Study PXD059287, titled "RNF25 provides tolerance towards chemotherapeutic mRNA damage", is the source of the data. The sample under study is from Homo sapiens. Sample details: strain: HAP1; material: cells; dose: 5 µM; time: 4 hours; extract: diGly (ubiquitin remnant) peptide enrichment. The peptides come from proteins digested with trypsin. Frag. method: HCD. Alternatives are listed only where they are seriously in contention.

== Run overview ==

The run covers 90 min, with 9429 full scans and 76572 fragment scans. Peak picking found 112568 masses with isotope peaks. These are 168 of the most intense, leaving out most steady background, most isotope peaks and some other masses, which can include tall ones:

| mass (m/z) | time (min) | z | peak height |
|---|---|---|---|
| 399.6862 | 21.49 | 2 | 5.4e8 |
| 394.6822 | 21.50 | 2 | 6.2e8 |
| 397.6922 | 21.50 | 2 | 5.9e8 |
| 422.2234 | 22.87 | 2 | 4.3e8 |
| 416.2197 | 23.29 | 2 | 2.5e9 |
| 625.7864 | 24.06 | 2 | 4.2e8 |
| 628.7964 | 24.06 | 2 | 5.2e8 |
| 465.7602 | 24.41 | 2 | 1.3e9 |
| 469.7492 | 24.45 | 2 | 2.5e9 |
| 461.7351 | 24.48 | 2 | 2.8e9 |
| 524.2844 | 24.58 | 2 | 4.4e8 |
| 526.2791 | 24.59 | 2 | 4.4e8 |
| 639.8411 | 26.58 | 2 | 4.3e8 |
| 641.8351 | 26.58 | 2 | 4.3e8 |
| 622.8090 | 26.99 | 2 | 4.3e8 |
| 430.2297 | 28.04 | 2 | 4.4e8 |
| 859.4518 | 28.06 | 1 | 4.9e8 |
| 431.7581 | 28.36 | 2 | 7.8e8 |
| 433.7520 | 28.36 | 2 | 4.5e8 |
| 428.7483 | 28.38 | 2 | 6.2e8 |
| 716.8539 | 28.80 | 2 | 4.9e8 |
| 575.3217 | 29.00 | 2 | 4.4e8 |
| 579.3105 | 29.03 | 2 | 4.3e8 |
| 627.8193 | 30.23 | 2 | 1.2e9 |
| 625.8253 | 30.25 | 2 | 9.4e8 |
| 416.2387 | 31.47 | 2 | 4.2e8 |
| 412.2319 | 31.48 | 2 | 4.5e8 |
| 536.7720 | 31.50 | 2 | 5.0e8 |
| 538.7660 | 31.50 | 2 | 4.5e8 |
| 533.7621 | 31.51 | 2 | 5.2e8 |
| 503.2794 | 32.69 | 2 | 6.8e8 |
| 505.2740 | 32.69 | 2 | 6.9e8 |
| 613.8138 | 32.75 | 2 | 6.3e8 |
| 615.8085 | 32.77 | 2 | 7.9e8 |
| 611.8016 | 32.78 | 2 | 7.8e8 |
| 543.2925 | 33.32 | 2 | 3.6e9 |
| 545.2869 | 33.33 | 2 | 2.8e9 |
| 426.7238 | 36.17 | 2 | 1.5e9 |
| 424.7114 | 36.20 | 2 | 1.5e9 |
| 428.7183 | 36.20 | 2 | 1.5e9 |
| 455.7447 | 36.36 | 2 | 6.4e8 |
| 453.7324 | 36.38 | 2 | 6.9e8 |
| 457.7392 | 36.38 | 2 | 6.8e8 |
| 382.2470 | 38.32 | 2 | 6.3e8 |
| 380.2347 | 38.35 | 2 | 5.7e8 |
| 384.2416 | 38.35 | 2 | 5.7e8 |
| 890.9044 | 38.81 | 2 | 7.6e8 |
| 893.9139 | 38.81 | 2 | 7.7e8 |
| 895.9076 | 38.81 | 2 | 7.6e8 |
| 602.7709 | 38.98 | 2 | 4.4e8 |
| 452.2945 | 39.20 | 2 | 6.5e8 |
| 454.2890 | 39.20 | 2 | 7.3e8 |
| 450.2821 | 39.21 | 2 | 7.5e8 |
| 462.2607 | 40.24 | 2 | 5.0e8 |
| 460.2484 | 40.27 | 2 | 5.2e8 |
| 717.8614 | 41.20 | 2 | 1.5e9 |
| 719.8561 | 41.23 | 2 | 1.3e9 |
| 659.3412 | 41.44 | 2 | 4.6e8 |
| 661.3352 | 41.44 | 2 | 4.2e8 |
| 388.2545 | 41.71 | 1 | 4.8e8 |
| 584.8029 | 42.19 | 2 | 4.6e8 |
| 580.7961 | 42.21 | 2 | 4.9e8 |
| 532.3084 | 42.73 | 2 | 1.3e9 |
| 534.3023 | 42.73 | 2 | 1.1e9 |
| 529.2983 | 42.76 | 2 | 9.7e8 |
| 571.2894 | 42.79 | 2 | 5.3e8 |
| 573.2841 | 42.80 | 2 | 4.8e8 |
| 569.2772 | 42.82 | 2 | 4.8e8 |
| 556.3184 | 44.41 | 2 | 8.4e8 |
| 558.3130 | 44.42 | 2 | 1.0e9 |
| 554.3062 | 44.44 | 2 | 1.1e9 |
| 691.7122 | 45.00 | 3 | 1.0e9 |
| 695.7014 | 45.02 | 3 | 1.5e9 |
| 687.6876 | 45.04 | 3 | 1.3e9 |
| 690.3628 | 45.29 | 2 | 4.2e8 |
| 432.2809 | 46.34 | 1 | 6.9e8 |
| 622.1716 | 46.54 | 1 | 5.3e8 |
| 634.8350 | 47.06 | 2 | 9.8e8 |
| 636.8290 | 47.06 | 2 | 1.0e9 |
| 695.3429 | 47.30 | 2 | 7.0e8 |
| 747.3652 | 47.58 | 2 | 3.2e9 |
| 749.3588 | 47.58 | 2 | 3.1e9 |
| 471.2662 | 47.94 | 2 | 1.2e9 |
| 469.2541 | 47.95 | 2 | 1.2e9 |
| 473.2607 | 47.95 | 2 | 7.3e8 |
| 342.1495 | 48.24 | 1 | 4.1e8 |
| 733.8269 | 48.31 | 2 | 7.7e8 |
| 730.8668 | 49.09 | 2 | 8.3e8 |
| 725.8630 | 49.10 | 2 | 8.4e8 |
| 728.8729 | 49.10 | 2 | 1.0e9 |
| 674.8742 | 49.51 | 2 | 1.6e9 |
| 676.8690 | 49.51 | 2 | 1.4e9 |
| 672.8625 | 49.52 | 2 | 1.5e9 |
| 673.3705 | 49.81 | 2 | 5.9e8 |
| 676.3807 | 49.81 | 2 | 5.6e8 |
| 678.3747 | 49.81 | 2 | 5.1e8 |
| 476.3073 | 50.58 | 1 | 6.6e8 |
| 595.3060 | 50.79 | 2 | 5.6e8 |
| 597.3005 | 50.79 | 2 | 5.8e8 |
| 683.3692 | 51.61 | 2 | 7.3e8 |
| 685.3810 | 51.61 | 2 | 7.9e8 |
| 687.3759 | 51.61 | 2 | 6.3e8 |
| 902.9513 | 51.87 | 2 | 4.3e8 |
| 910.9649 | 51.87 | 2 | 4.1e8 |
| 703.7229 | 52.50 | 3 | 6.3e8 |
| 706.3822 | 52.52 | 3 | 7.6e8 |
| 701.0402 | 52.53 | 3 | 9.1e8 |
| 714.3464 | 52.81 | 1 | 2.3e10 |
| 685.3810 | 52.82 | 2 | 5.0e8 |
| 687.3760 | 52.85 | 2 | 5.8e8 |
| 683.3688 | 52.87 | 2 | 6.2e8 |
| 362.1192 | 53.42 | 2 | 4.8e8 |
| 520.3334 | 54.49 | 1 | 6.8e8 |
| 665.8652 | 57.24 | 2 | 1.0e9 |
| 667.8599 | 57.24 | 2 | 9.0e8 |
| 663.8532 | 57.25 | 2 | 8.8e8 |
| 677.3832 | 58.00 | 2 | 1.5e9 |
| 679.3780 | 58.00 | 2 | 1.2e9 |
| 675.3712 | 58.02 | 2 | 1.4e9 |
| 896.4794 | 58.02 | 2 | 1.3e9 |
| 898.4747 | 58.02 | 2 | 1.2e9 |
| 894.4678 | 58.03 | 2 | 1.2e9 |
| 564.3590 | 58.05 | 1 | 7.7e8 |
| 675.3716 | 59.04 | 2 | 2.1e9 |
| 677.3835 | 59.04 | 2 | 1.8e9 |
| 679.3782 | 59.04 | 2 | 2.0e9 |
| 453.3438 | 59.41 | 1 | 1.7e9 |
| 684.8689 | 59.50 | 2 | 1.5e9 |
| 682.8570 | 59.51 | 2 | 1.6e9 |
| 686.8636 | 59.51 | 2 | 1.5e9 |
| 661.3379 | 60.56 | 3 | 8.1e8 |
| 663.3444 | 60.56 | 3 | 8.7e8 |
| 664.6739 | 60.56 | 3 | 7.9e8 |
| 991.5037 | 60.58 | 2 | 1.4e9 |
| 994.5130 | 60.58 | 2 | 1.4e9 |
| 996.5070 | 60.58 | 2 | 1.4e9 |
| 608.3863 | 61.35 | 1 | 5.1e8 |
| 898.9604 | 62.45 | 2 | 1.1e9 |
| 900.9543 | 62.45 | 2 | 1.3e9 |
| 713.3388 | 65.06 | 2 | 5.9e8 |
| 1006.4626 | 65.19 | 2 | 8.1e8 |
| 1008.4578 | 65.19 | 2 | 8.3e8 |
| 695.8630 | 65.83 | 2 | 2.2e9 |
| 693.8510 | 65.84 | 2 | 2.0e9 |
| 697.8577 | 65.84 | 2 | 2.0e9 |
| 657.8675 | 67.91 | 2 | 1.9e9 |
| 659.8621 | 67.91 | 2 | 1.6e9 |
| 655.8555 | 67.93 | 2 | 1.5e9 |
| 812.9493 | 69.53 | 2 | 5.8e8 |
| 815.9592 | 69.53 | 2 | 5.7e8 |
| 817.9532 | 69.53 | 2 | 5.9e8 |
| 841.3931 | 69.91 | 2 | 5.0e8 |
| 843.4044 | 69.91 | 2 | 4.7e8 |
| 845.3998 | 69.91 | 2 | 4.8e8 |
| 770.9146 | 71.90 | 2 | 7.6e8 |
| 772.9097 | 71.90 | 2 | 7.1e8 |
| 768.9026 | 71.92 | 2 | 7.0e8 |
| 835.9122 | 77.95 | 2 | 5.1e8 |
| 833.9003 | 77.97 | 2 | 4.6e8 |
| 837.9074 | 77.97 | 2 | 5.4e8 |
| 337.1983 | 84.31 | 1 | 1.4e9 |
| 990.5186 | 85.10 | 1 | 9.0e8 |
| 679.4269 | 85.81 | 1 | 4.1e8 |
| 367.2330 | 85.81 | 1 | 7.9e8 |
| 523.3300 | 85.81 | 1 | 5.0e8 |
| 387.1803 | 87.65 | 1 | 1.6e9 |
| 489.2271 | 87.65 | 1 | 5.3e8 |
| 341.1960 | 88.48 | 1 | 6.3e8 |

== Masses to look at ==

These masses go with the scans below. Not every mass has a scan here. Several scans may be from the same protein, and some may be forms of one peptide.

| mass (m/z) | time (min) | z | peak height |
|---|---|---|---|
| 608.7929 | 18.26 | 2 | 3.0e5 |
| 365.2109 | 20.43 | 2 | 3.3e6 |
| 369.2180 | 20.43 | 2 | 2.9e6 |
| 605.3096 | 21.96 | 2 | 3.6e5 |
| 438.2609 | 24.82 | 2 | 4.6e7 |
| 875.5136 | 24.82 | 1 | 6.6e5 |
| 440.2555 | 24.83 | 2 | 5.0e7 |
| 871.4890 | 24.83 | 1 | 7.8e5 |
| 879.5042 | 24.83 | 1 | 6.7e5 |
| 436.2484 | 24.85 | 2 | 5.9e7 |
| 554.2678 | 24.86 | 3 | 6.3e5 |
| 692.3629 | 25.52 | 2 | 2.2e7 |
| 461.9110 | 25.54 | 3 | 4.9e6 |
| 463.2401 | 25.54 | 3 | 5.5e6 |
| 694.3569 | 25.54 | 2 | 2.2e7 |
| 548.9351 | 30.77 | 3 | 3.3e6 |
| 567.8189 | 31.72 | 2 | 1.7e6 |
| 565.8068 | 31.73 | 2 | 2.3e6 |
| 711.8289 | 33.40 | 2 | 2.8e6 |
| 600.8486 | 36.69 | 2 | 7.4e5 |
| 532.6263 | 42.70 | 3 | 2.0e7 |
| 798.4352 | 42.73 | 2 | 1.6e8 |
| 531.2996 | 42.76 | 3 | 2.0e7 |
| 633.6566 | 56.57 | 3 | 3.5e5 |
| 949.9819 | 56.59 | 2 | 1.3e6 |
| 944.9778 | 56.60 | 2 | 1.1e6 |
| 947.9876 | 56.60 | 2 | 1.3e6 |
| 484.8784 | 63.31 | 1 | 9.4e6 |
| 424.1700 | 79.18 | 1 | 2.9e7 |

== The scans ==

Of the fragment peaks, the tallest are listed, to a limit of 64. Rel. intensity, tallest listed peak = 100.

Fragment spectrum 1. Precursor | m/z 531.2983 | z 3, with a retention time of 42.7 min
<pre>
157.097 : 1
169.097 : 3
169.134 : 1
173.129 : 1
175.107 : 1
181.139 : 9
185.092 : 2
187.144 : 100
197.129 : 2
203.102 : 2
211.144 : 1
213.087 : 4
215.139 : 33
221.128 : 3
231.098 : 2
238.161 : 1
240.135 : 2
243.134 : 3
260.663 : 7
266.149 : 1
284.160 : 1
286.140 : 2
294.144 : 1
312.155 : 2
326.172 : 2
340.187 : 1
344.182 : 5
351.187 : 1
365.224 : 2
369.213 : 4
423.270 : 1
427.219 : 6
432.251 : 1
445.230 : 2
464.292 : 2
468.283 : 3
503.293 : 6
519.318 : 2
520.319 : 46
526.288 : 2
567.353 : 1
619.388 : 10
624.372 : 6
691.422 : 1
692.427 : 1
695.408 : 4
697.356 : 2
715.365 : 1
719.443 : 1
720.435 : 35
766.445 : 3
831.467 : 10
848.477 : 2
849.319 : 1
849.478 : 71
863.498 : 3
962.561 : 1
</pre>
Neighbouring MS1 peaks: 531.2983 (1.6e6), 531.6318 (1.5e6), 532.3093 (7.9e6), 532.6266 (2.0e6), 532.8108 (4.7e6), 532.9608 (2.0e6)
Labelled peaks:
181.139 → y1+
365.224 → y3+
464.292 → y4+
691.422 → y7+
203.102 → b2+
185.092 → b2-H2O+
286.140 → b3-H2O+
715.365 → b8-H2O+
175.107 → a2+
Suggested sequence: TTTLSGTAPAAGVVPSR(+6)
Assignment confidence: 35%
From: Microtubule-associated protein 4 (MAP4, P27816), if the peptide is right

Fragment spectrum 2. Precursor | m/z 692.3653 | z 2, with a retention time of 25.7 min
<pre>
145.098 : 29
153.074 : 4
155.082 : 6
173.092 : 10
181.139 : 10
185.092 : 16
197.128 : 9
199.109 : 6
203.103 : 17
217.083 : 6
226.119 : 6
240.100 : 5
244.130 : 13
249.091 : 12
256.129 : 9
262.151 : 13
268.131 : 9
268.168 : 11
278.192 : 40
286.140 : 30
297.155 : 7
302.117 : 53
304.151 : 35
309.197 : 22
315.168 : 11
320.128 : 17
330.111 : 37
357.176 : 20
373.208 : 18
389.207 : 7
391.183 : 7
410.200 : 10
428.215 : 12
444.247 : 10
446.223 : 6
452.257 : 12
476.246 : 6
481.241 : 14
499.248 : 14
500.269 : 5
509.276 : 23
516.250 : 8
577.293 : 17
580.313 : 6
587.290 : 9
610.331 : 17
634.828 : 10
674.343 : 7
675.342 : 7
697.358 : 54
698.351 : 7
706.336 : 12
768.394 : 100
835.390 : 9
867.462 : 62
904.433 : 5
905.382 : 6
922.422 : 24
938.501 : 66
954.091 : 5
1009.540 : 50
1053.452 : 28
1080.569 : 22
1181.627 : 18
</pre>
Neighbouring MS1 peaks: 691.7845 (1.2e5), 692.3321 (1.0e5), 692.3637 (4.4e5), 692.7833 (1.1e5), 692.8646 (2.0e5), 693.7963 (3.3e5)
Labelled peaks:
181.139 → y1+
268.168 → y2+
452.257 → y4+
509.276 → y5+
610.331 → y6+
697.358 → y7+
768.394 → y8+
867.462 → y9+
938.501 → y10+
1009.540 → y11+
1080.569 → y12+
1181.627 → y13+
203.103 → b2+
304.151 → b3+
446.223 → b5+
185.092 → b2-H2O+
286.140 → b3-H2O+
357.176 → b4-H2O+
428.215 → b5-H2O+
499.248 → b6-H2O+
145.098 → int(TA-CO)
155.082 → int(GP)
173.092 → int(TA)
226.119 → int(TAA-H2O)
244.130 → int(TAA)
256.129 → int(TGP)
315.168 → int(TAAA)
Suggested sequence: TTTAAAVASTGPSSR(+6)
Assignment confidence: 99%
From: Microtubule-associated protein 4 (MAP4, P27816)

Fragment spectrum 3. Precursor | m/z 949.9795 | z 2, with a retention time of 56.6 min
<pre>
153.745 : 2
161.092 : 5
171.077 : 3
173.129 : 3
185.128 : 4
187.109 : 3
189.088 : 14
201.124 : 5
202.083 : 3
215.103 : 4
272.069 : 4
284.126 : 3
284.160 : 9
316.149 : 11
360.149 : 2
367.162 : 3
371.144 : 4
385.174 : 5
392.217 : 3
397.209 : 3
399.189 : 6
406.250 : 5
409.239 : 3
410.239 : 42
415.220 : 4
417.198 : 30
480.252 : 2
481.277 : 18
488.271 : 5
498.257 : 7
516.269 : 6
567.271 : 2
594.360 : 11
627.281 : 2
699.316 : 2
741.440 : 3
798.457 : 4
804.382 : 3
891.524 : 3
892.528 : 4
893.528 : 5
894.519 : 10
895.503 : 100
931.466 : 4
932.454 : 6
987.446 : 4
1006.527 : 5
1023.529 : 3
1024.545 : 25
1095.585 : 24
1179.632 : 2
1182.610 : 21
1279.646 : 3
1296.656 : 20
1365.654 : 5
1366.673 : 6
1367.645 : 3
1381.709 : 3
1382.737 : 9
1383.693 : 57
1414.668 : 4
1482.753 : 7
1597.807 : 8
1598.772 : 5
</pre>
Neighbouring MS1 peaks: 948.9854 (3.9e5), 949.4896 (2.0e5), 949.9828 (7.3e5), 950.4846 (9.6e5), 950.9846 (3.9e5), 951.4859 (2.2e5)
Labelled peaks:
185.128 → y1+
410.239 → y4+
481.277 → y5+
594.360 → y6+
741.440 → y7+
798.457 → y8+
895.503 → y9+
1024.545 → y10+
1095.585 → y11+
1182.610 → y12+
1296.656 → y13+
1383.693 → y14+
1482.753 → y15+
1597.807 → y16+
189.088 → b2+
417.198 → b4+
516.269 → b5+
804.382 → b8+
1006.527 → y10-H2O+
1279.646 → y13-NH3+
1366.673 → y14-NH3+
171.077 → b2-H2O+
284.160 → b3-H2O+
399.189 → b4-H2O+
498.257 → b5-H2O+
161.092 → a2+
488.271 → a5+
173.129 → int(SL-CO)
187.109 → int(VS)
201.124 → int(SL)
202.083 → int(SN)
215.103 → int(DV)
284.126 → int(EPG)
316.149 → int(SLD)
385.174 → int(SAEP)
415.220 → int(SLDV)
Suggested sequence: TSLDVSNSAEPGFLAPGAR(+10)
Assignment confidence: 99%
From: Neuron navigator 1 (NAV1, Q8NEY1)

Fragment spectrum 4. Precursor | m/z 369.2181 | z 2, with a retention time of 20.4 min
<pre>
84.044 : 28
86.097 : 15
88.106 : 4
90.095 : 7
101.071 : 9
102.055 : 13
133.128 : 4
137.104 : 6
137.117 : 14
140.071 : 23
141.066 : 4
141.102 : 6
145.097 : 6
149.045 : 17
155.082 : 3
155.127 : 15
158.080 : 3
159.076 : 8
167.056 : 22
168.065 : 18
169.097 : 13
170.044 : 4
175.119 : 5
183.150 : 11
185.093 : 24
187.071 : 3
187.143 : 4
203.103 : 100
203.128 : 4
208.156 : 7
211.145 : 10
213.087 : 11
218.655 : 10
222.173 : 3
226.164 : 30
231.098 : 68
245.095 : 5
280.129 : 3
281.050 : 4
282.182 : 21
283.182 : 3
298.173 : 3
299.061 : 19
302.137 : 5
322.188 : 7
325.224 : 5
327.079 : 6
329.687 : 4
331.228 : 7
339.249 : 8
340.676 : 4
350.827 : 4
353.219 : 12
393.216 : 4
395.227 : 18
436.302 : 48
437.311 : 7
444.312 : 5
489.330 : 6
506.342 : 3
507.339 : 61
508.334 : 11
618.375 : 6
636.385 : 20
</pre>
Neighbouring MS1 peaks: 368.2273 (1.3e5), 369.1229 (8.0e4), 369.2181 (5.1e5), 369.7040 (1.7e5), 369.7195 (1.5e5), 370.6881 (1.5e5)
Labelled peaks:
155.127 → y1+
226.164 → y2+
339.249 → y3+
436.302 → y4+
218.655 → y4++
507.339 → y5+
636.385 → y6+
231.098 → b2+
302.137 → b3+
137.117 → y1-H2O+
208.156 → y2-H2O+
618.375 → y6-H2O+
213.087 → b2-H2O+
203.103 → a2+
141.102 → int(AP-CO)
169.097 → int(AP)
183.150 → int(PL-CO)
211.145 → int(PL)
282.182 → int(APL)
353.219 → int(APLA)
84.044 → imm. E-H2O
86.097 → imm. L/I
102.055 → imm. E
Suggested sequence: TEAPLAK(+8)
Assignment confidence: 99%
From: Microtubule-associated protein 4 (MAP4, P27816)

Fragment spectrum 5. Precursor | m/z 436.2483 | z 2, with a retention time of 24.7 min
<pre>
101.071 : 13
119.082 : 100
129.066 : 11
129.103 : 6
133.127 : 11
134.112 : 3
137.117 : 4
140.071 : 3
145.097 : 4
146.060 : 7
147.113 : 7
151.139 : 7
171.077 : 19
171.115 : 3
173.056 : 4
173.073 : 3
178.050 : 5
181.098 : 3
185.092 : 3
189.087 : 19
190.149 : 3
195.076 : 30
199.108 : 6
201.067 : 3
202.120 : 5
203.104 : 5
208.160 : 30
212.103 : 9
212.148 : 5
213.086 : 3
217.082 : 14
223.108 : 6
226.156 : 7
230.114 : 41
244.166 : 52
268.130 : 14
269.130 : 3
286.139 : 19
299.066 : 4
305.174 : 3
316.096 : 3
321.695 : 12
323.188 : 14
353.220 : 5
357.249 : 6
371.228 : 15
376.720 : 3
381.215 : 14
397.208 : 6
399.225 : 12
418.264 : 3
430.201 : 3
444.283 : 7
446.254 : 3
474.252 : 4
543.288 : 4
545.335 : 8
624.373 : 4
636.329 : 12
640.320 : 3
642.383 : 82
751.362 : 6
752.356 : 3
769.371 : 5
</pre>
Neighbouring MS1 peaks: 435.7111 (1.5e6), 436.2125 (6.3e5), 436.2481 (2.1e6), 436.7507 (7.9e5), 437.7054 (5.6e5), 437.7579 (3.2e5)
Labelled peaks:
147.113 → y1+
244.166 → y2+
357.249 → y3+
444.283 → y4+
545.335 → y5+
642.383 → y6+
321.695 → y6++
230.114 → b2+
129.103 → y1-H2O+
226.156 → y2-H2O+
624.373 → y6-H2O+
376.720 → y7-H2O++
212.103 → b2-H2O+
213.086 → b2-NH3+
202.120 → a2+
268.130 → int(PTS-H2O)
286.139 → int(PTS)
399.225 → int(PTSL)
101.071 → imm. Q
Suggested sequence: TQPTSLPK
Assignment confidence: 99%
From: Microtubule-associated protein 4 (MAP4, P27816)

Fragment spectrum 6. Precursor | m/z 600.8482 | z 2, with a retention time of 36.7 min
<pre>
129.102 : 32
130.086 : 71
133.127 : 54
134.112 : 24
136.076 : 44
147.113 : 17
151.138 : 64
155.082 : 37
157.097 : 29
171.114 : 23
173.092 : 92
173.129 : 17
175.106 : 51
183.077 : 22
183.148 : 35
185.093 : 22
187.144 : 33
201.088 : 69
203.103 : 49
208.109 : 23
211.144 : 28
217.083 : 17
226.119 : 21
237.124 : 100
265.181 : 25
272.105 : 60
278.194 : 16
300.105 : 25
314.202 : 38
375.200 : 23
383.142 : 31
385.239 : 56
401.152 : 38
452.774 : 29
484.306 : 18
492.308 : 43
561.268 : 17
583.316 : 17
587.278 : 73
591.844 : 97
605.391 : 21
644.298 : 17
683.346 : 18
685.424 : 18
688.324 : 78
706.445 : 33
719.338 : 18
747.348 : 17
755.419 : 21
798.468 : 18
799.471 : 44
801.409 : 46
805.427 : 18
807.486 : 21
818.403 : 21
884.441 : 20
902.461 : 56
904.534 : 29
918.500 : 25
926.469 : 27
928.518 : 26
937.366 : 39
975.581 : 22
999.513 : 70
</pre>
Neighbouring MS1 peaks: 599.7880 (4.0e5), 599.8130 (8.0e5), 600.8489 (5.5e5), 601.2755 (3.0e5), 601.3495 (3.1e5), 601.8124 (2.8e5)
Labelled peaks:
151.138 → y1+
265.181 → y2+
492.308 → y5+
605.391 → y6+
706.445 → y7+
807.486 → y8+
904.534 → y9+
452.774 → y9++
975.581 → y10+
226.119 → b2+
133.127 → y1-H2O+
134.112 → y1-NH3+
208.109 → b2-H2O+
805.427 → b9-H2O+
918.500 → b10-H2O+
591.844 → precursor-H2O++
Suggested sequence: QPAPTTIGGLNK(+4)
Assignment confidence: 99%
From: Microtubule-associated protein 4 (MAP4, P27816)

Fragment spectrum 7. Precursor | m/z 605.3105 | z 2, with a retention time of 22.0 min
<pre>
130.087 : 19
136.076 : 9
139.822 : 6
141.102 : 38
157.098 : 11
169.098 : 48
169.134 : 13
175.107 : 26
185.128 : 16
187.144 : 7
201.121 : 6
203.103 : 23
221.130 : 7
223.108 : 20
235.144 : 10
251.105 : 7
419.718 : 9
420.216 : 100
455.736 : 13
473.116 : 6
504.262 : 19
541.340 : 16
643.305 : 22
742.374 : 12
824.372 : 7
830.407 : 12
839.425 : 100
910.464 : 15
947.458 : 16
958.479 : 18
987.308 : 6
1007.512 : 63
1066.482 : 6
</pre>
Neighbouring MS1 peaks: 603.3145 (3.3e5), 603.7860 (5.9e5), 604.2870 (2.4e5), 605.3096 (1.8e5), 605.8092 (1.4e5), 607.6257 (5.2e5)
Labelled peaks:
185.128 → y1+
643.305 → y5+
742.374 → y6+
839.425 → y7+
420.216 → y7++
455.736 → y8++
1007.512 → y9+
504.262 → y9++
203.103 → b2+
910.464 → b9+
175.107 → a2+
141.102 → int(PA-CO)
169.098 → int(PA)
Suggested sequence: TTPAPVNQTDR(+10)
Assignment confidence: 99%
From: Neuron navigator 1 (NAV1, Q8NEY1)

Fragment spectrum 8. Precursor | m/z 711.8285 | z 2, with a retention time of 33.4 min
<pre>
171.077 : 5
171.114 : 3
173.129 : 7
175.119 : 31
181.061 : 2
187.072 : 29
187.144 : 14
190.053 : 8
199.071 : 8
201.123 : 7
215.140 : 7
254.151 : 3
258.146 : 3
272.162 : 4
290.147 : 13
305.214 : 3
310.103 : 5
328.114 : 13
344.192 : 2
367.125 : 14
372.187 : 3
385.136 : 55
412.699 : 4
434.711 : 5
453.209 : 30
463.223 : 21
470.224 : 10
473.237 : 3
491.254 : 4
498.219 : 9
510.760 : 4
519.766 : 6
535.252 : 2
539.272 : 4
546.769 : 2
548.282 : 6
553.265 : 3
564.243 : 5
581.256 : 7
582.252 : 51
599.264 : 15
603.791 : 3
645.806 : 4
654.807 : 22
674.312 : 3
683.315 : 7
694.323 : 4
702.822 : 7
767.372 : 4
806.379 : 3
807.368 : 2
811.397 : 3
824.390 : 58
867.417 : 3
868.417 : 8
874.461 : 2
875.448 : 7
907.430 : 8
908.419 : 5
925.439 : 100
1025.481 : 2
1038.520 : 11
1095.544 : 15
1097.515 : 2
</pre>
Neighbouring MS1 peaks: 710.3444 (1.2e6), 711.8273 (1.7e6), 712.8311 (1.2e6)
Labelled peaks:
175.119 → y1+
290.147 → y2+
453.209 → y3+
582.252 → y4+
824.390 → y5+
412.699 → y5++
925.439 → y6+
463.223 → y6++
1038.520 → y7+
519.766 → y7++
1095.544 → y8+
199.071 → b2+
328.114 → b3+
385.136 → b4+
498.219 → b5+
599.264 → b6+
564.243 → y4-H2O+
806.379 → y5-H2O+
807.368 → y5-NH3+
907.430 → y6-H2O+
908.419 → y6-NH3+
510.760 → y7-H2O++
539.272 → y8-H2O++
603.791 → y9-H2O++
181.061 → b2-H2O+
310.103 → b3-H2O+
367.125 → b4-H2O+
581.256 → b6-H2O+
171.077 → a2+
470.224 → a5+
702.822 → precursor-H2O++
171.114 → int(GL)
187.072 → int(EG)
187.144 → int(LT-CO)
215.140 → int(LT)
254.151 → int(GLT-H2O)
272.162 → int(GLT)
344.192 → int(TK(gg))
372.187 → int(K(gg)E)
473.237 → int(TK(gg)E)
535.252 → int(K(gg)EY)
Suggested sequence: (pyro)-QSEGLTK(gg)EYDR
Assignment confidence: 99%
From: B-cell receptor-associated protein 31 (BCAP31, P51572)

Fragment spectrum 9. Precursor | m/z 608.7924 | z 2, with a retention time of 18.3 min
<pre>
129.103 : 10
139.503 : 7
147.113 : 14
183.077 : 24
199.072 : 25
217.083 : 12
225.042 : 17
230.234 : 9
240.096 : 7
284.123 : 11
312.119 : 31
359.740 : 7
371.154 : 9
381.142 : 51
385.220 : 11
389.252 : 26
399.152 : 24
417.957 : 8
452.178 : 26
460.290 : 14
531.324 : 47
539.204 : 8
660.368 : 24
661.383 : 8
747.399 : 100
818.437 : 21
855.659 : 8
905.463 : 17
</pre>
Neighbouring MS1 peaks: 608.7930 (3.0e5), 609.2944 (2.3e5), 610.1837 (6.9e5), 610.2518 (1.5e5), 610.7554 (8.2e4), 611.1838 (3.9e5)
Labelled peaks:
147.113 → y1+
389.252 → y2+
460.290 → y3+
531.324 → y4+
660.368 → y5+
747.399 → y6+
818.437 → y7+
905.463 → y8+
183.077 → b2+
312.119 → b3+
399.152 → b4+
129.103 → y1-H2O+
381.142 → b4-H2O+
452.178 → b5-H2O+
539.204 → b6-H2O+
284.123 → a3+
371.154 → a4+
199.072 → int(ES-H2O)
217.083 → int(ES)
385.220 → int(AAK(gg))
Suggested sequence: (pyro)-QAESASEAAK(gg)K
Assignment confidence: 98%
From: B-cell receptor-associated protein 31 (BCAP31, P51572)

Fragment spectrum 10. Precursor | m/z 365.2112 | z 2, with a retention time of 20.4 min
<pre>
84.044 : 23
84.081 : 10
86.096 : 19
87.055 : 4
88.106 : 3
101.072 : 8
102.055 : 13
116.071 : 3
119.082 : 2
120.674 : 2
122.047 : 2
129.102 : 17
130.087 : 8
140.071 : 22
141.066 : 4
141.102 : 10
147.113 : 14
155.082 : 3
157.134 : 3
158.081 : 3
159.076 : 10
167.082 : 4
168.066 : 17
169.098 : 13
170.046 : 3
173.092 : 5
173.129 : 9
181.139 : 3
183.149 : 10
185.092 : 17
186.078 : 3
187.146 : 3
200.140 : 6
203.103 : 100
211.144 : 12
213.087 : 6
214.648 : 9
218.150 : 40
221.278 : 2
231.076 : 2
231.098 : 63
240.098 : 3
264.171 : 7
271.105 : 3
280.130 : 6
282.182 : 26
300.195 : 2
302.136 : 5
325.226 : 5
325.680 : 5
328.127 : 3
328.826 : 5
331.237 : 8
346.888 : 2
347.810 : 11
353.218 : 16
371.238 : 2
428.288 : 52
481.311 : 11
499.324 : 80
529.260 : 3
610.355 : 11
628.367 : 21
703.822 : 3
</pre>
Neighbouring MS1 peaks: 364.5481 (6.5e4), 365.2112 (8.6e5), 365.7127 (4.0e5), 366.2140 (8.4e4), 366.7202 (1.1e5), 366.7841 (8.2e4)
Compared with scan 4, the neutral mass is about 8.01 Da lighter. Shared peaks include that scan's b2+ and b3+. Shifted by that mass, divided by the ion's charge: scan 4's y1+ to 147.113, y2+ to 218.150, y3+ to 331.237, y4+ to 428.288, y4++ to 214.648.
Labelled peaks:
147.113 → y1+
218.150 → y2+
331.237 → y3+
428.288 → y4+
214.648 → y4++
499.324 → y5+
628.367 → y6+
231.098 → b2+
302.136 → b3+
129.102 → y1-H2O+
130.087 → y1-NH3+
200.140 → y2-H2O+
610.355 → y6-H2O+
213.087 → b2-H2O+
203.103 → a2+
141.102 → int(AP-CO)
169.098 → int(AP)
183.149 → int(PL-CO)
211.144 → int(PL)
282.182 → int(APL)
353.218 → int(APLA)
84.044 → imm. E-H2O
84.081 → imm. K-NH3
86.096 → imm. L/I
102.055 → imm. E
Suggested sequence: TEAPLAK
Assignment confidence: 99%
From: Microtubule-associated protein 4 (MAP4, P27816)

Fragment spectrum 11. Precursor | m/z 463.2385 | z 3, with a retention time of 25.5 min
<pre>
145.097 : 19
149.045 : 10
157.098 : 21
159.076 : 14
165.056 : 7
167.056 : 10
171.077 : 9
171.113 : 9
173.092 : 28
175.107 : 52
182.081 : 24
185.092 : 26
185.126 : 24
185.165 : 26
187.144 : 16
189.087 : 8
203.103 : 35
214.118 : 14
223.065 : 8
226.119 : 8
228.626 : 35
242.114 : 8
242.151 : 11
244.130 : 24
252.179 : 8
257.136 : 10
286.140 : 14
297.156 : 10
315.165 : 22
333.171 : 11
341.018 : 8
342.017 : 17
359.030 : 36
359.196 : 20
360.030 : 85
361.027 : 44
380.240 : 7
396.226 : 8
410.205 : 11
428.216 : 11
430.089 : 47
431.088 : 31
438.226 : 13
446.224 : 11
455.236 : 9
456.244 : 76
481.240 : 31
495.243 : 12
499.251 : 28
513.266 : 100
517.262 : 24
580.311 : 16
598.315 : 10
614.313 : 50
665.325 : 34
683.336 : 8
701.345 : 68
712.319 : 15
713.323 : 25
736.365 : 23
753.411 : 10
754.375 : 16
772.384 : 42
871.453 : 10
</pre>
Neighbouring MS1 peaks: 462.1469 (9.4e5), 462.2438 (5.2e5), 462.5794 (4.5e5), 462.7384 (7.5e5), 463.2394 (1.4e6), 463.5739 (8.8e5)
Relative to scan 2, the neutral mass is about 3.98 Da heavier. Shared peaks include that scan's b2+ and b5+. Moved by the same mass: scan 2's y4+ to 456.244, y5+ to 513.266, y6+ to 614.313, y7+ to 701.345, y8+ to 772.384.
Labelled peaks:
185.126 → y1+
456.244 → y4+
228.626 → y4++
513.266 → y5+
257.136 → y5++
614.313 → y6+
701.345 → y7+
772.384 → y8+
871.453 → y9+
203.103 → b2+
446.224 → b5+
517.262 → b6+
683.336 → y7-H2O+
754.375 → y8-H2O+
185.092 → b2-H2O+
286.140 → b3-H2O+
428.216 → b5-H2O+
499.251 → b6-H2O+
598.315 → b7-H2O+
175.107 → a2+
145.097 → int(TA-CO)
159.076 → int(AS)
171.077 → int(ST-H2O)
171.113 → int(AV)
173.092 → int(TA)
189.087 → int(ST)
214.118 → int(AAA)
226.119 → int(TAA-H2O)
242.114 → int(GPS)
242.151 → int(AAV)
244.130 → int(TAA)
315.165 → int(TAAA)
Suggested sequence: TTTAAAVASTGPSSR(+10)
Assignment confidence: 99%
From: Microtubule-associated protein 4 (MAP4, P27816)

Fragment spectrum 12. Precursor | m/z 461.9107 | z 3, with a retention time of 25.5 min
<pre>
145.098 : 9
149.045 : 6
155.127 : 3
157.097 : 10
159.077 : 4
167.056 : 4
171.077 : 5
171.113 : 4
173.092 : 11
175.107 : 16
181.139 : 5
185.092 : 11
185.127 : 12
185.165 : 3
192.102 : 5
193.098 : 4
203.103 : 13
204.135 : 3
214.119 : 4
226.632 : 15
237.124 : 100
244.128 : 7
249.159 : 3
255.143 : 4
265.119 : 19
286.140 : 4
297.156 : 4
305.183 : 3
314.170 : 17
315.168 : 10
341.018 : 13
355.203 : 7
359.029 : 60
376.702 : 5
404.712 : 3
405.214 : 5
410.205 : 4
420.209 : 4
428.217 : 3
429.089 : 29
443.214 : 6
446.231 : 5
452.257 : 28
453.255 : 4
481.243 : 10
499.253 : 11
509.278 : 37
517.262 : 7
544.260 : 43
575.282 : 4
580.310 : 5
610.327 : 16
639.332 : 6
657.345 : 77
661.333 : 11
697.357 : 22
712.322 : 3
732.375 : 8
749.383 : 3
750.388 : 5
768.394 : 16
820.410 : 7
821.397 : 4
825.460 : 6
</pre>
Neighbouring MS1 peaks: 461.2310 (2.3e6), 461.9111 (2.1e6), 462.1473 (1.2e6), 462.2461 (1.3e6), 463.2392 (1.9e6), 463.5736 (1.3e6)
The same neutral mass as scan 2, in a different charge state and at about the same time. The peaks in common include scan 2's b2+, y1+, y4+, y5+, y6+, y7+ and y8+.
Labelled peaks:
181.139 → y1+
355.203 → y3+
452.257 → y4+
226.632 → y4++
509.278 → y5+
255.143 → y5++
610.327 → y6+
697.357 → y7+
768.394 → y8+
203.103 → b2+
517.262 → b6+
297.156 → y6-NH3++
750.388 → y8-H2O+
185.092 → b2-H2O+
286.140 → b3-H2O+
428.217 → b5-H2O+
499.253 → b6-H2O+
175.107 → a2+
214.119 → int(AAA)
244.128 → int(TAA)
315.168 → int(TAAA)
Suggested sequence: TTTAAAVASTGPSSR(+6)
Assignment confidence: 99%
From: Microtubule-associated protein 4 (MAP4, P27816)

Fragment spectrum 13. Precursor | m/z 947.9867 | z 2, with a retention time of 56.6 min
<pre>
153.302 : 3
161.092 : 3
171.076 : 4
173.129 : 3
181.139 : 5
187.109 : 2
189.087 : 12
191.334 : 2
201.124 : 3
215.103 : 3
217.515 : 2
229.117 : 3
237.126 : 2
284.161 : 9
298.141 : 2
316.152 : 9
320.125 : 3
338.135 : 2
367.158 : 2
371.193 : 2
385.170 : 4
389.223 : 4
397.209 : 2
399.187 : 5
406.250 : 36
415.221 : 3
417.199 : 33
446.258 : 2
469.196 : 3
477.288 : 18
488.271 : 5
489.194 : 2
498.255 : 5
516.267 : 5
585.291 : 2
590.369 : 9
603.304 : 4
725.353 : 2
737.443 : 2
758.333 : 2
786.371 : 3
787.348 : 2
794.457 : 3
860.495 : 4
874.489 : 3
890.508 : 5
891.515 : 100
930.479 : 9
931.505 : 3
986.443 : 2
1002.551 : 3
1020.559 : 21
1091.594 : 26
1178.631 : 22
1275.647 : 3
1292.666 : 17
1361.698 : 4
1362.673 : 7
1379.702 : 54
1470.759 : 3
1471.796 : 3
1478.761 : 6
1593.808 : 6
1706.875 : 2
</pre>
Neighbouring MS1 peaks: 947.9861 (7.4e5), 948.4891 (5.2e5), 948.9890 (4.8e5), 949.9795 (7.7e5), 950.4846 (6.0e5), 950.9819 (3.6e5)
Compared with scan 3, this peptide measures about 3.99 Da lighter. Shared peaks include that scan's b2+, b4+ and b5+. Moved by the same mass: that scan's y1+ to 181.139, y4+ to 406.250, y5+ to 477.288, y6+ to 590.369, y7+ to 737.443.
Labelled peaks:
181.139 → y1+
406.250 → y4+
477.288 → y5+
590.369 → y6+
737.443 → y7+
794.457 → y8+
891.515 → y9+
446.258 → y9++
1020.559 → y10+
1091.594 → y11+
1178.631 → y12+
1292.666 → y13+
1379.702 → y14+
1478.761 → y15+
1593.808 → y16+
1706.875 → y17+
189.087 → b2+
417.199 → b4+
516.267 → b5+
603.304 → b6+
389.223 → y4-NH3+
874.489 → y9-NH3+
1002.551 → y10-H2O+
1275.647 → y13-NH3+
1361.698 → y14-H2O+
1362.673 → y14-NH3+
171.076 → b2-H2O+
284.161 → b3-H2O+
399.187 → b4-H2O+
498.255 → b5-H2O+
585.291 → b6-H2O+
786.371 → b8-H2O+
787.348 → b8-NH3+
986.443 → b10-H2O+
161.092 → a2+
488.271 → a5+
173.129 → int(SL-CO)
187.109 → int(VS)
201.124 → int(SL)
215.103 → int(DV)
229.117 → int(LD)
298.141 → int(AEP)
316.152 → int(SLD)
385.170 → int(SAEP)
415.221 → int(SLDV)
Suggested sequence: TSLDVSNSAEPGFLAPGAR(+6)
Assignment confidence: 99%
From: Neuron navigator 1 (NAV1, Q8NEY1)

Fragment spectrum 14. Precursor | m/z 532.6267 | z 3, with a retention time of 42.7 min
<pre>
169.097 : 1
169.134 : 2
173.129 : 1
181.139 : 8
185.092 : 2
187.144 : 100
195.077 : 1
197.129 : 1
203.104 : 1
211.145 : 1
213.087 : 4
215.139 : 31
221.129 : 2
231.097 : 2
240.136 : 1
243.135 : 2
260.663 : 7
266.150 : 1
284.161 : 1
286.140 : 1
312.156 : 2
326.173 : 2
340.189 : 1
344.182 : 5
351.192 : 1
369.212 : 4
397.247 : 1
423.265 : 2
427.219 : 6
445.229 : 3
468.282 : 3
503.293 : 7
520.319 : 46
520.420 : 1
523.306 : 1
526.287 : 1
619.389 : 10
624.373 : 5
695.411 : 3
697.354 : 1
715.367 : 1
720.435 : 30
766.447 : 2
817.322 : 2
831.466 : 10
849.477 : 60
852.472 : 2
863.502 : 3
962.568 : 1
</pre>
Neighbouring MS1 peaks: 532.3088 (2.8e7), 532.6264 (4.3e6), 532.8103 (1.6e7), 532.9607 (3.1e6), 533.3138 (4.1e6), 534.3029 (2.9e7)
Labelled peaks:
369.212 → y3+
468.282 → y4+
624.373 → y6+
695.411 → y7+
766.447 → y8+
863.502 → y9+
203.104 → b2+
185.092 → b2-H2O+
286.140 → b3-H2O+
715.367 → b8-H2O+
Suggested sequence: TTTLSGTAPAAGVVPSR(+10)
Assignment confidence: 90%
From: Microtubule-associated protein 4 (MAP4, P27816)

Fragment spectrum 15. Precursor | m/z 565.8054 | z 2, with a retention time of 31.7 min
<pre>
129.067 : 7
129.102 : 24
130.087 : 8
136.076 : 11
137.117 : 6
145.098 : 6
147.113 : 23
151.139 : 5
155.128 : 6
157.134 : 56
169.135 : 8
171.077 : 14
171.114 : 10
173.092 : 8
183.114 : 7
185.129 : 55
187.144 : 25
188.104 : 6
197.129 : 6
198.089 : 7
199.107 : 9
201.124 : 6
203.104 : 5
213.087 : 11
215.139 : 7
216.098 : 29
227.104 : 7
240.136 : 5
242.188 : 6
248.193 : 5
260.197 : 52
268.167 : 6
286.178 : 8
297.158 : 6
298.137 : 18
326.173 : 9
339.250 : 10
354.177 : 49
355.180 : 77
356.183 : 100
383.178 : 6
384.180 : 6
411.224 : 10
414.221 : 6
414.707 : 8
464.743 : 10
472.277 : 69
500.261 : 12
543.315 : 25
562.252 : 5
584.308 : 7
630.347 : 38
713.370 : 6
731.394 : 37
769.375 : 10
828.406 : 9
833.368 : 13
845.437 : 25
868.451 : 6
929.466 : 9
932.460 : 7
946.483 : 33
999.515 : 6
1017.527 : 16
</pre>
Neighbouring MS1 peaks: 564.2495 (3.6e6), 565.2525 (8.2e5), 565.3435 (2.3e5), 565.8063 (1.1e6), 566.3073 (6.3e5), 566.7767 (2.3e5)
Labelled peaks:
147.113 → y1+
260.197 → y2+
472.277 → y4+
543.315 → y5+
630.347 → y6+
731.394 → y7+
845.437 → y8+
946.483 → y9+
1017.527 → y10+
185.129 → b2+
286.178 → b3+
129.102 → y1-H2O+
130.087 → y1-NH3+
242.188 → y2-H2O+
828.406 → y8-NH3+
414.221 → y8-H2O++
414.707 → y8-NH3++
929.466 → y9-NH3+
464.743 → y9-H2O++
999.515 → y10-H2O+
500.261 → y10-H2O++
268.167 → b3-H2O+
157.134 → a2+
145.098 → int(AT-CO)
173.092 → int(AT)
188.104 → int(TN-CO)
198.089 → int(TN-H2O)
213.087 → int(PD)
216.098 → int(TN)
326.173 → int(PDL)
Suggested sequence: LATNTSAPDLK
Assignment confidence: 99%
From: Microtubule-associated protein 4 (MAP4, P27816)

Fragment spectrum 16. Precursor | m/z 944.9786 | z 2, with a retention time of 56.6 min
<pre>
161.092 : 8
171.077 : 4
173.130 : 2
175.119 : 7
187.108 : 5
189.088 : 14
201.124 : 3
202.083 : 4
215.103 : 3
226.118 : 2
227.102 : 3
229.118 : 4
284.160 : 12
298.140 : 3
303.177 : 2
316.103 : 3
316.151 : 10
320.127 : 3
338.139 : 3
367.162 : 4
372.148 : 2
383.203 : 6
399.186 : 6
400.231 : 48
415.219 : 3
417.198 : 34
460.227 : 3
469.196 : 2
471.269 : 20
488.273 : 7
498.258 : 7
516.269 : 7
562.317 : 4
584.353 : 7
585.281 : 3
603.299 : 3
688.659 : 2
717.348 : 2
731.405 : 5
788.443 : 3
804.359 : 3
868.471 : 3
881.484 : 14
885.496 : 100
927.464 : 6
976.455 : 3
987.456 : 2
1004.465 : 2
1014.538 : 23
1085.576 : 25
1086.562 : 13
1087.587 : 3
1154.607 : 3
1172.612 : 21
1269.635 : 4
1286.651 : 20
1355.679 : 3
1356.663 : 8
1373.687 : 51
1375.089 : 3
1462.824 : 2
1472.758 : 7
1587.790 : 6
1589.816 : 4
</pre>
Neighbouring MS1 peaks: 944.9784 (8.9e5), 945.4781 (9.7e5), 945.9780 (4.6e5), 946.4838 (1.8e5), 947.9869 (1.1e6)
Against scan 13, the neutral mass is about 6.02 Da lighter. Recurring here: that scan's b2+, b4+, b5+ and b6+. Shifted by that mass: that scan's y1+ to 175.119, y4+ to 400.231, y5+ to 471.269, y6+ to 584.353, y8+ to 788.443.
Labelled peaks:
175.119 → y1+
303.177 → y3+
400.231 → y4+
471.269 → y5+
584.353 → y6+
788.443 → y8+
885.496 → y9+
1014.538 → y10+
1085.576 → y11+
1172.612 → y12+
1286.651 → y13+
1373.687 → y14+
1472.758 → y15+
1587.790 → y16+
189.088 → b2+
417.198 → b4+
516.269 → b5+
603.299 → b6+
717.348 → b7+
1004.465 → b10+
383.203 → y4-NH3+
868.471 → y9-NH3+
1154.607 → y12-H2O+
1269.635 → y13-NH3+
1355.679 → y14-H2O+
1356.663 → y14-NH3+
171.077 → b2-H2O+
284.160 → b3-H2O+
399.186 → b4-H2O+
498.258 → b5-H2O+
161.092 → a2+
488.273 → a5+
976.455 → a10+
173.130 → int(SL-CO)
187.108 → int(VS)
201.124 → int(SL)
202.083 → int(SN)
215.103 → int(DV)
226.118 → int(APG)
227.102 → int(EP)
229.118 → int(LD)
298.140 → int(AEP)
316.151 → int(SLD)
415.219 → int(SLDV)
Suggested sequence: TSLDVSNSAEPGFLAPGAR
Assignment confidence: 99%
From: Neuron navigator 1 (NAV1, Q8NEY1)

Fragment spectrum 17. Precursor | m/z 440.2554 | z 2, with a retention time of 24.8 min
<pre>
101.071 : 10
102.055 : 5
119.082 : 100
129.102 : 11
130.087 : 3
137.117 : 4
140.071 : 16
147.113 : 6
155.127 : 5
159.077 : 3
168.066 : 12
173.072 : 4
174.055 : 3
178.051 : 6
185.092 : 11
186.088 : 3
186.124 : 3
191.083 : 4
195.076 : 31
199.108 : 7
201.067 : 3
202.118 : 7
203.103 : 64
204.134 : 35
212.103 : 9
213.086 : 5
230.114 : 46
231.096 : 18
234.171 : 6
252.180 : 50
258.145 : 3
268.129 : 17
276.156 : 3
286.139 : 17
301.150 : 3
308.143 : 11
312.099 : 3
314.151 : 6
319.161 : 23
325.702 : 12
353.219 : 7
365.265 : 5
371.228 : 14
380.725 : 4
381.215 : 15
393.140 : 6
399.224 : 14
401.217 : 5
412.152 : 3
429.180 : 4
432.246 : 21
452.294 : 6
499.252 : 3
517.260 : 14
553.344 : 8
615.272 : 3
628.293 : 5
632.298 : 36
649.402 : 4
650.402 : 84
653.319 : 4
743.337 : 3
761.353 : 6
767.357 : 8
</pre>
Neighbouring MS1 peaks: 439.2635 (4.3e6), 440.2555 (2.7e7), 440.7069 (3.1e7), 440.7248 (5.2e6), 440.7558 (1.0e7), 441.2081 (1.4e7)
Compared with scan 5, the neutral mass is about 8.01 Da heavier. Recurring here: scan 5's b2+. Moved by the same mass: that scan's y1+ to 155.127, y2+ to 252.180, y3+ to 365.265, y4+ to 452.294, y5+ to 553.344.
Labelled peaks:
155.127 → y1+
252.180 → y2+
365.265 → y3+
452.294 → y4+
553.344 → y5+
650.402 → y6+
325.702 → y6++
230.114 → b2+
137.117 → y1-H2O+
234.171 → y2-H2O+
380.725 → y7-H2O++
381.215 → y7-NH3++
212.103 → b2-H2O+
213.086 → b2-NH3+
202.118 → a2+
268.129 → int(PTS-H2O)
286.139 → int(PTS)
399.224 → int(PTSL)
101.071 → imm. Q
Suggested sequence: TQPTSLPK(+8)
Assignment confidence: 99%
From: Microtubule-associated protein 4 (MAP4, P27816)

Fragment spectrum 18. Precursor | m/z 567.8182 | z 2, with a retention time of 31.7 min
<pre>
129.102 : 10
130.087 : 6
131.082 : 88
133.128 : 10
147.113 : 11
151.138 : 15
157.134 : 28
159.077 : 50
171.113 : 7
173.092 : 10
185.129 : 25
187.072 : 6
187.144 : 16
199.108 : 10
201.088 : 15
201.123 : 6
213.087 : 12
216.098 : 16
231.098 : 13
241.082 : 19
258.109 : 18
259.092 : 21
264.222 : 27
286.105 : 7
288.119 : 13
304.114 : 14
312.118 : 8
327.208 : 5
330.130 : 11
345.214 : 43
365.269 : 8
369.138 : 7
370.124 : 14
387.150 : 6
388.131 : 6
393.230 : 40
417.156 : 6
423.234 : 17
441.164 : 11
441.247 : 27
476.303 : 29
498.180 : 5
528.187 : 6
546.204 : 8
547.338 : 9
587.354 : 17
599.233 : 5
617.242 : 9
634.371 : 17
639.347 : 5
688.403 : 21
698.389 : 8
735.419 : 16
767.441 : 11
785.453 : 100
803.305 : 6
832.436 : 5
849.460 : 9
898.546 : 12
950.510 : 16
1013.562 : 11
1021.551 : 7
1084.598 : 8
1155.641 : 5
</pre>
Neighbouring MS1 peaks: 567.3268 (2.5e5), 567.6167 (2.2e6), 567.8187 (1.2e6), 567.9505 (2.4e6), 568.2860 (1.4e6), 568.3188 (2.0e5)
Against scan 15, this peptide measures about 4.03 Da heavier. Recurring here: that scan's b2+. Moved by the same mass: scan 15's y1+ to 151.138, y2+ to 264.222, y4+ to 476.303, y5+ to 547.338, y6+ to 634.371.
Labelled peaks:
151.138 → y1+
264.222 → y2+
476.303 → y4+
547.338 → y5+
634.371 → y6+
735.419 → y7+
849.460 → y8+
950.510 → y9+
1021.551 → y10+
185.129 → b2+
133.128 → y1-H2O+
832.436 → y8-NH3+
157.134 → a2+
Suggested sequence: LATNTSAPDLK(+4)
Assignment confidence: 99%
From: Microtubule-associated protein 4 (MAP4, P27816)

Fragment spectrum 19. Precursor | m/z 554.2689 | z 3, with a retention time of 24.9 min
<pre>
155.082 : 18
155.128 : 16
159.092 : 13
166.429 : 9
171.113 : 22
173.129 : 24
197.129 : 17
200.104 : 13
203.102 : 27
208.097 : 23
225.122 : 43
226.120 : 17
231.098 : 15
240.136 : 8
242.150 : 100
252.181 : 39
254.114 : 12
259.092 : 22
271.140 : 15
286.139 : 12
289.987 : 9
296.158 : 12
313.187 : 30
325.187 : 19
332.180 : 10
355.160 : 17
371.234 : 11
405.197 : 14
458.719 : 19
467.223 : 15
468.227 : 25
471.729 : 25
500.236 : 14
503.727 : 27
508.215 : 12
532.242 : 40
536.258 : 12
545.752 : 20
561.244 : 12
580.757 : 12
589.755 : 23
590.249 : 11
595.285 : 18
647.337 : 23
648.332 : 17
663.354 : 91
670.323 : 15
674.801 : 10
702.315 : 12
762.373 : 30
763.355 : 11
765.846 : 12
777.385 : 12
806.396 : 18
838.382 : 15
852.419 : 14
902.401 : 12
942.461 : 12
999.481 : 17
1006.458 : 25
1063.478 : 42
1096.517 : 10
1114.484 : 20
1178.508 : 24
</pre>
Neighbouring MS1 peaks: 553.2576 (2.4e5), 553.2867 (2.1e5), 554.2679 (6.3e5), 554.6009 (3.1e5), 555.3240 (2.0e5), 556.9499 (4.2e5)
Labelled peaks:
405.197 → y3+
203.102 → y3++
647.337 → y4+
762.373 → y5+
1006.458 → y7+
503.727 → y7++
1063.478 → y8+
532.242 → y8++
1178.508 → y9+
589.755 → y9++
674.801 → y11++
242.150 → b2+
313.187 → b3+
259.092 → y2-H2O+
942.461 → y7-CH4SO+
471.729 → y7-CH4SO++
999.481 → y8-CH4SO+
580.757 → y9-H2O++
765.846 → y13-NH3++
225.122 → b2-NH3+
296.158 → b3-NH3+
271.140 → int(QAA)
286.139 → int(AVD)
Suggested sequence: LQAAVDGPM(ox)DK(gg)KEE
Assignment confidence: 90%
Other contenders: LQAAVDGPM(ox)DKK(gg)EE (confidence 10%)
Positional isomers that this scan does not fully resolve.
From: B-cell receptor-associated protein 31 (BCAP31, P51572)

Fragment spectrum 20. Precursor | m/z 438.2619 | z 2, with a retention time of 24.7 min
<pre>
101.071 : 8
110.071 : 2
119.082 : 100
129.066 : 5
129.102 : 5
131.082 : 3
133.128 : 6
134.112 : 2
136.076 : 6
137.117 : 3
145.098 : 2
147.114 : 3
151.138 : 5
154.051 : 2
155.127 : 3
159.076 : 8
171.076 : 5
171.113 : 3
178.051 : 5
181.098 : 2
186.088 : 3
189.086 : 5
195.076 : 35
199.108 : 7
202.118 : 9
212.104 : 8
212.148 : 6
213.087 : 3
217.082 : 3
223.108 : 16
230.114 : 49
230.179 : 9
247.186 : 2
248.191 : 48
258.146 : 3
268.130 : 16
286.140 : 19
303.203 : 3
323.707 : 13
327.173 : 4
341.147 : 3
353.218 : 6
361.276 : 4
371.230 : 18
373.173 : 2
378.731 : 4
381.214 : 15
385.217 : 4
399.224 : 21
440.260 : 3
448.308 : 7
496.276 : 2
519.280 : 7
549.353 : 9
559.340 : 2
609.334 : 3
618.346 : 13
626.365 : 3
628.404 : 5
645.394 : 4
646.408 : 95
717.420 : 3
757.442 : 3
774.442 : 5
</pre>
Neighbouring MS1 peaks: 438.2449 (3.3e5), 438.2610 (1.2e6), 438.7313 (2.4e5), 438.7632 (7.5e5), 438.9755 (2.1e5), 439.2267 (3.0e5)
Compared with scan 5, the neutral mass is about 4.03 Da heavier. Recurring here: that scan's b2+. Shifted by that mass: that scan's y1+ to 151.138, y2+ to 248.191, y3+ to 361.276, y4+ to 448.308, y5+ to 549.353.
Labelled peaks:
151.138 → y1+
248.191 → y2+
361.276 → y3+
448.308 → y4+
549.353 → y5+
646.408 → y6+
323.707 → y6++
230.114 → b2+
133.128 → y1-H2O+
134.112 → y1-NH3+
230.179 → y2-H2O+
757.442 → y7-NH3+
378.731 → y7-H2O++
212.104 → b2-H2O+
213.087 → b2-NH3+
202.118 → a2+
268.130 → int(PTS-H2O)
286.140 → int(PTS)
399.224 → int(PTSL)
496.276 → int(PTSLP)
101.071 → imm. Q
Suggested sequence: TQPTSLPK(+4)
Assignment confidence: 99%
From: Microtubule-associated protein 4 (MAP4, P27816)

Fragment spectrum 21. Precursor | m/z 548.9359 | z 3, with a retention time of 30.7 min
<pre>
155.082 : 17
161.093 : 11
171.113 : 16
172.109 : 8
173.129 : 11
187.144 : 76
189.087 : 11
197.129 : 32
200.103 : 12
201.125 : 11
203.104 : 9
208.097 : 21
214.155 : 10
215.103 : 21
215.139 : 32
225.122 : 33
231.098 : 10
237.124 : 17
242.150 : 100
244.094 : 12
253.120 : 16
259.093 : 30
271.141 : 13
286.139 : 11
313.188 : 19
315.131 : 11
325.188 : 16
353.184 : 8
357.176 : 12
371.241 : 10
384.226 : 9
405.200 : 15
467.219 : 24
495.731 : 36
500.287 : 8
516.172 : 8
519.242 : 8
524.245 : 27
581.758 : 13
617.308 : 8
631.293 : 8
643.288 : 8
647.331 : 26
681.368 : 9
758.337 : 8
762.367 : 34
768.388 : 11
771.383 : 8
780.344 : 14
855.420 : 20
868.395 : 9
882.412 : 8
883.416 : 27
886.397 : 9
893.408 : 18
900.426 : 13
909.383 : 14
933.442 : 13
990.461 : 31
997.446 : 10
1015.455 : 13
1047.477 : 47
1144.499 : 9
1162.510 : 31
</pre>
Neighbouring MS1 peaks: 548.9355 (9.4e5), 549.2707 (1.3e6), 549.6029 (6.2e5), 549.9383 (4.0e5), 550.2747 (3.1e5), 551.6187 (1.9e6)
Compared with scan 19, this peptide measures about 16.00 Da lighter. The peaks in common include scan 19's b2+, b3+, y3+, y3++ and y5+. Shifted by that mass, divided by the ion's charge: scan 19's y7+ to 990.461, y7++ to 495.731, y8+ to 1047.477, y8++ to 524.245, y9+ to 1162.510.
Labelled peaks:
405.200 → y3+
203.104 → y3++
762.367 → y5+
893.408 → y6+
990.461 → y7+
495.731 → y7++
1047.477 → y8+
524.245 → y8++
1162.510 → y9+
581.758 → y9++
631.293 → y10++
242.150 → b2+
313.188 → b3+
384.226 → b4+
259.093 → y2-H2O+
1144.499 → y9-H2O+
225.122 → b2-NH3+
214.155 → a2+
155.082 → int(GP)
171.113 → int(AV)
172.109 → int(QA-CO)
200.103 → int(QA)
215.103 → int(VD)
271.141 → int(QAA)
286.139 → int(AVD)
357.176 → int(AAVD)
371.241 → int(K(gg)K)
500.287 → int(K(gg)KE)
617.308 → int(MDK(gg)K)
Suggested sequence: LQAAVDGPMDK(gg)KEE
Assignment confidence: 75%
Other contenders: LQAAVDGPMDKK(gg)EE (confidence 20%)
Positional isomers that this scan does not fully resolve.
From: B-cell receptor-associated protein 31 (BCAP31, P51572)

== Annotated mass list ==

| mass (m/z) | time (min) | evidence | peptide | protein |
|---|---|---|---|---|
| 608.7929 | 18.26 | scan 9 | (pyro)-QAESASEAAK(gg)K | BCAP31 |
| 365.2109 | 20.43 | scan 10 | TEAPLAK | MAP4 |
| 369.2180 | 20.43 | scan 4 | TEAPLAK(+8) | MAP4 |
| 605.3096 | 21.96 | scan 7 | TTPAPVNQTDR(+10) | NAV1 |
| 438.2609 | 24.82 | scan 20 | TQPTSLPK(+4) | MAP4 |
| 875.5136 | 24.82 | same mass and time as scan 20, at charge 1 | TQPTSLPK(+4) | MAP4 |
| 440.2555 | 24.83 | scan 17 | TQPTSLPK(+8) | MAP4 |
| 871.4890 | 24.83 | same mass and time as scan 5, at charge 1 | TQPTSLPK | MAP4 |
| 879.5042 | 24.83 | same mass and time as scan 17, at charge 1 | TQPTSLPK(+8) | MAP4 |
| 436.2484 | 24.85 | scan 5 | TQPTSLPK | MAP4 |
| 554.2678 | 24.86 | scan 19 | LQAAVDGPM(ox)DK(gg)KEE (site uncertain) | BCAP31 |
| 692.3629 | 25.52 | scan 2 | TTTAAAVASTGPSSR(+6) | MAP4 |
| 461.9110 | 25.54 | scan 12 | TTTAAAVASTGPSSR(+6) | MAP4 |
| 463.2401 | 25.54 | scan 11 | TTTAAAVASTGPSSR(+10) | MAP4 |
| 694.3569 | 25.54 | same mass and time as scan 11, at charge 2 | TTTAAAVASTGPSSR(+10) | MAP4 |
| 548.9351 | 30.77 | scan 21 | LQAAVDGPMDK(gg)KEE (site uncertain) | BCAP31 |
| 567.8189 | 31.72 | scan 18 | LATNTSAPDLK(+4) | MAP4 |
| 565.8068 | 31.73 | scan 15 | LATNTSAPDLK | MAP4 |
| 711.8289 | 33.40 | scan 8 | (pyro)-QSEGLTK(gg)EYDR | BCAP31 |
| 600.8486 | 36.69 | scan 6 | QPAPTTIGGLNK(+4) | MAP4 |
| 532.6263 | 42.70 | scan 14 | TTTLSGTAPAAGVVPSR(+10) | MAP4 |
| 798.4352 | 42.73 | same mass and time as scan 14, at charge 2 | TTTLSGTAPAAGVVPSR(+10) | MAP4 |
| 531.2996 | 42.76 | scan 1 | TTTLSGTAPAAGVVPSR(+6) (only a guess) | MAP4, if the peptide is right |
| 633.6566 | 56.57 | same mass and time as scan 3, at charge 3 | TSLDVSNSAEPGFLAPGAR(+10) | NAV1 |
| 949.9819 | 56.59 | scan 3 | TSLDVSNSAEPGFLAPGAR(+10) | NAV1 |
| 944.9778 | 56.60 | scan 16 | TSLDVSNSAEPGFLAPGAR | NAV1 |
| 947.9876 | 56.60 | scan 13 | TSLDVSNSAEPGFLAPGAR(+6) | NAV1 |
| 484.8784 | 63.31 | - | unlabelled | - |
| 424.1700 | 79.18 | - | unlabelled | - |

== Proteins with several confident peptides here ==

- Scans 2, 4, 5, 6, 10, 11, 12, 14, 15, 17, 18 and 20: 6 peptides of Microtubule-associated protein 4 (MAP4, P27816). These scans cover residues 554-560, 719-738, 810-824, 872-888 and 923-933 of its 1152 residues. Scan 1 may belong here too.
- Scans 3, 7, 13 and 16: 2 peptides of Neuron navigator 1 (NAV1, Q8NEY1). These scans cover residues 647-665 and 726-736 of its 1877 residues.
- Scans 8, 9, 19 and 21: 3 peptides of B-cell receptor-associated protein 31 (BCAP31, P51572). These scans cover residues 139-149, 215-225 and 233-246 of its 246 residues.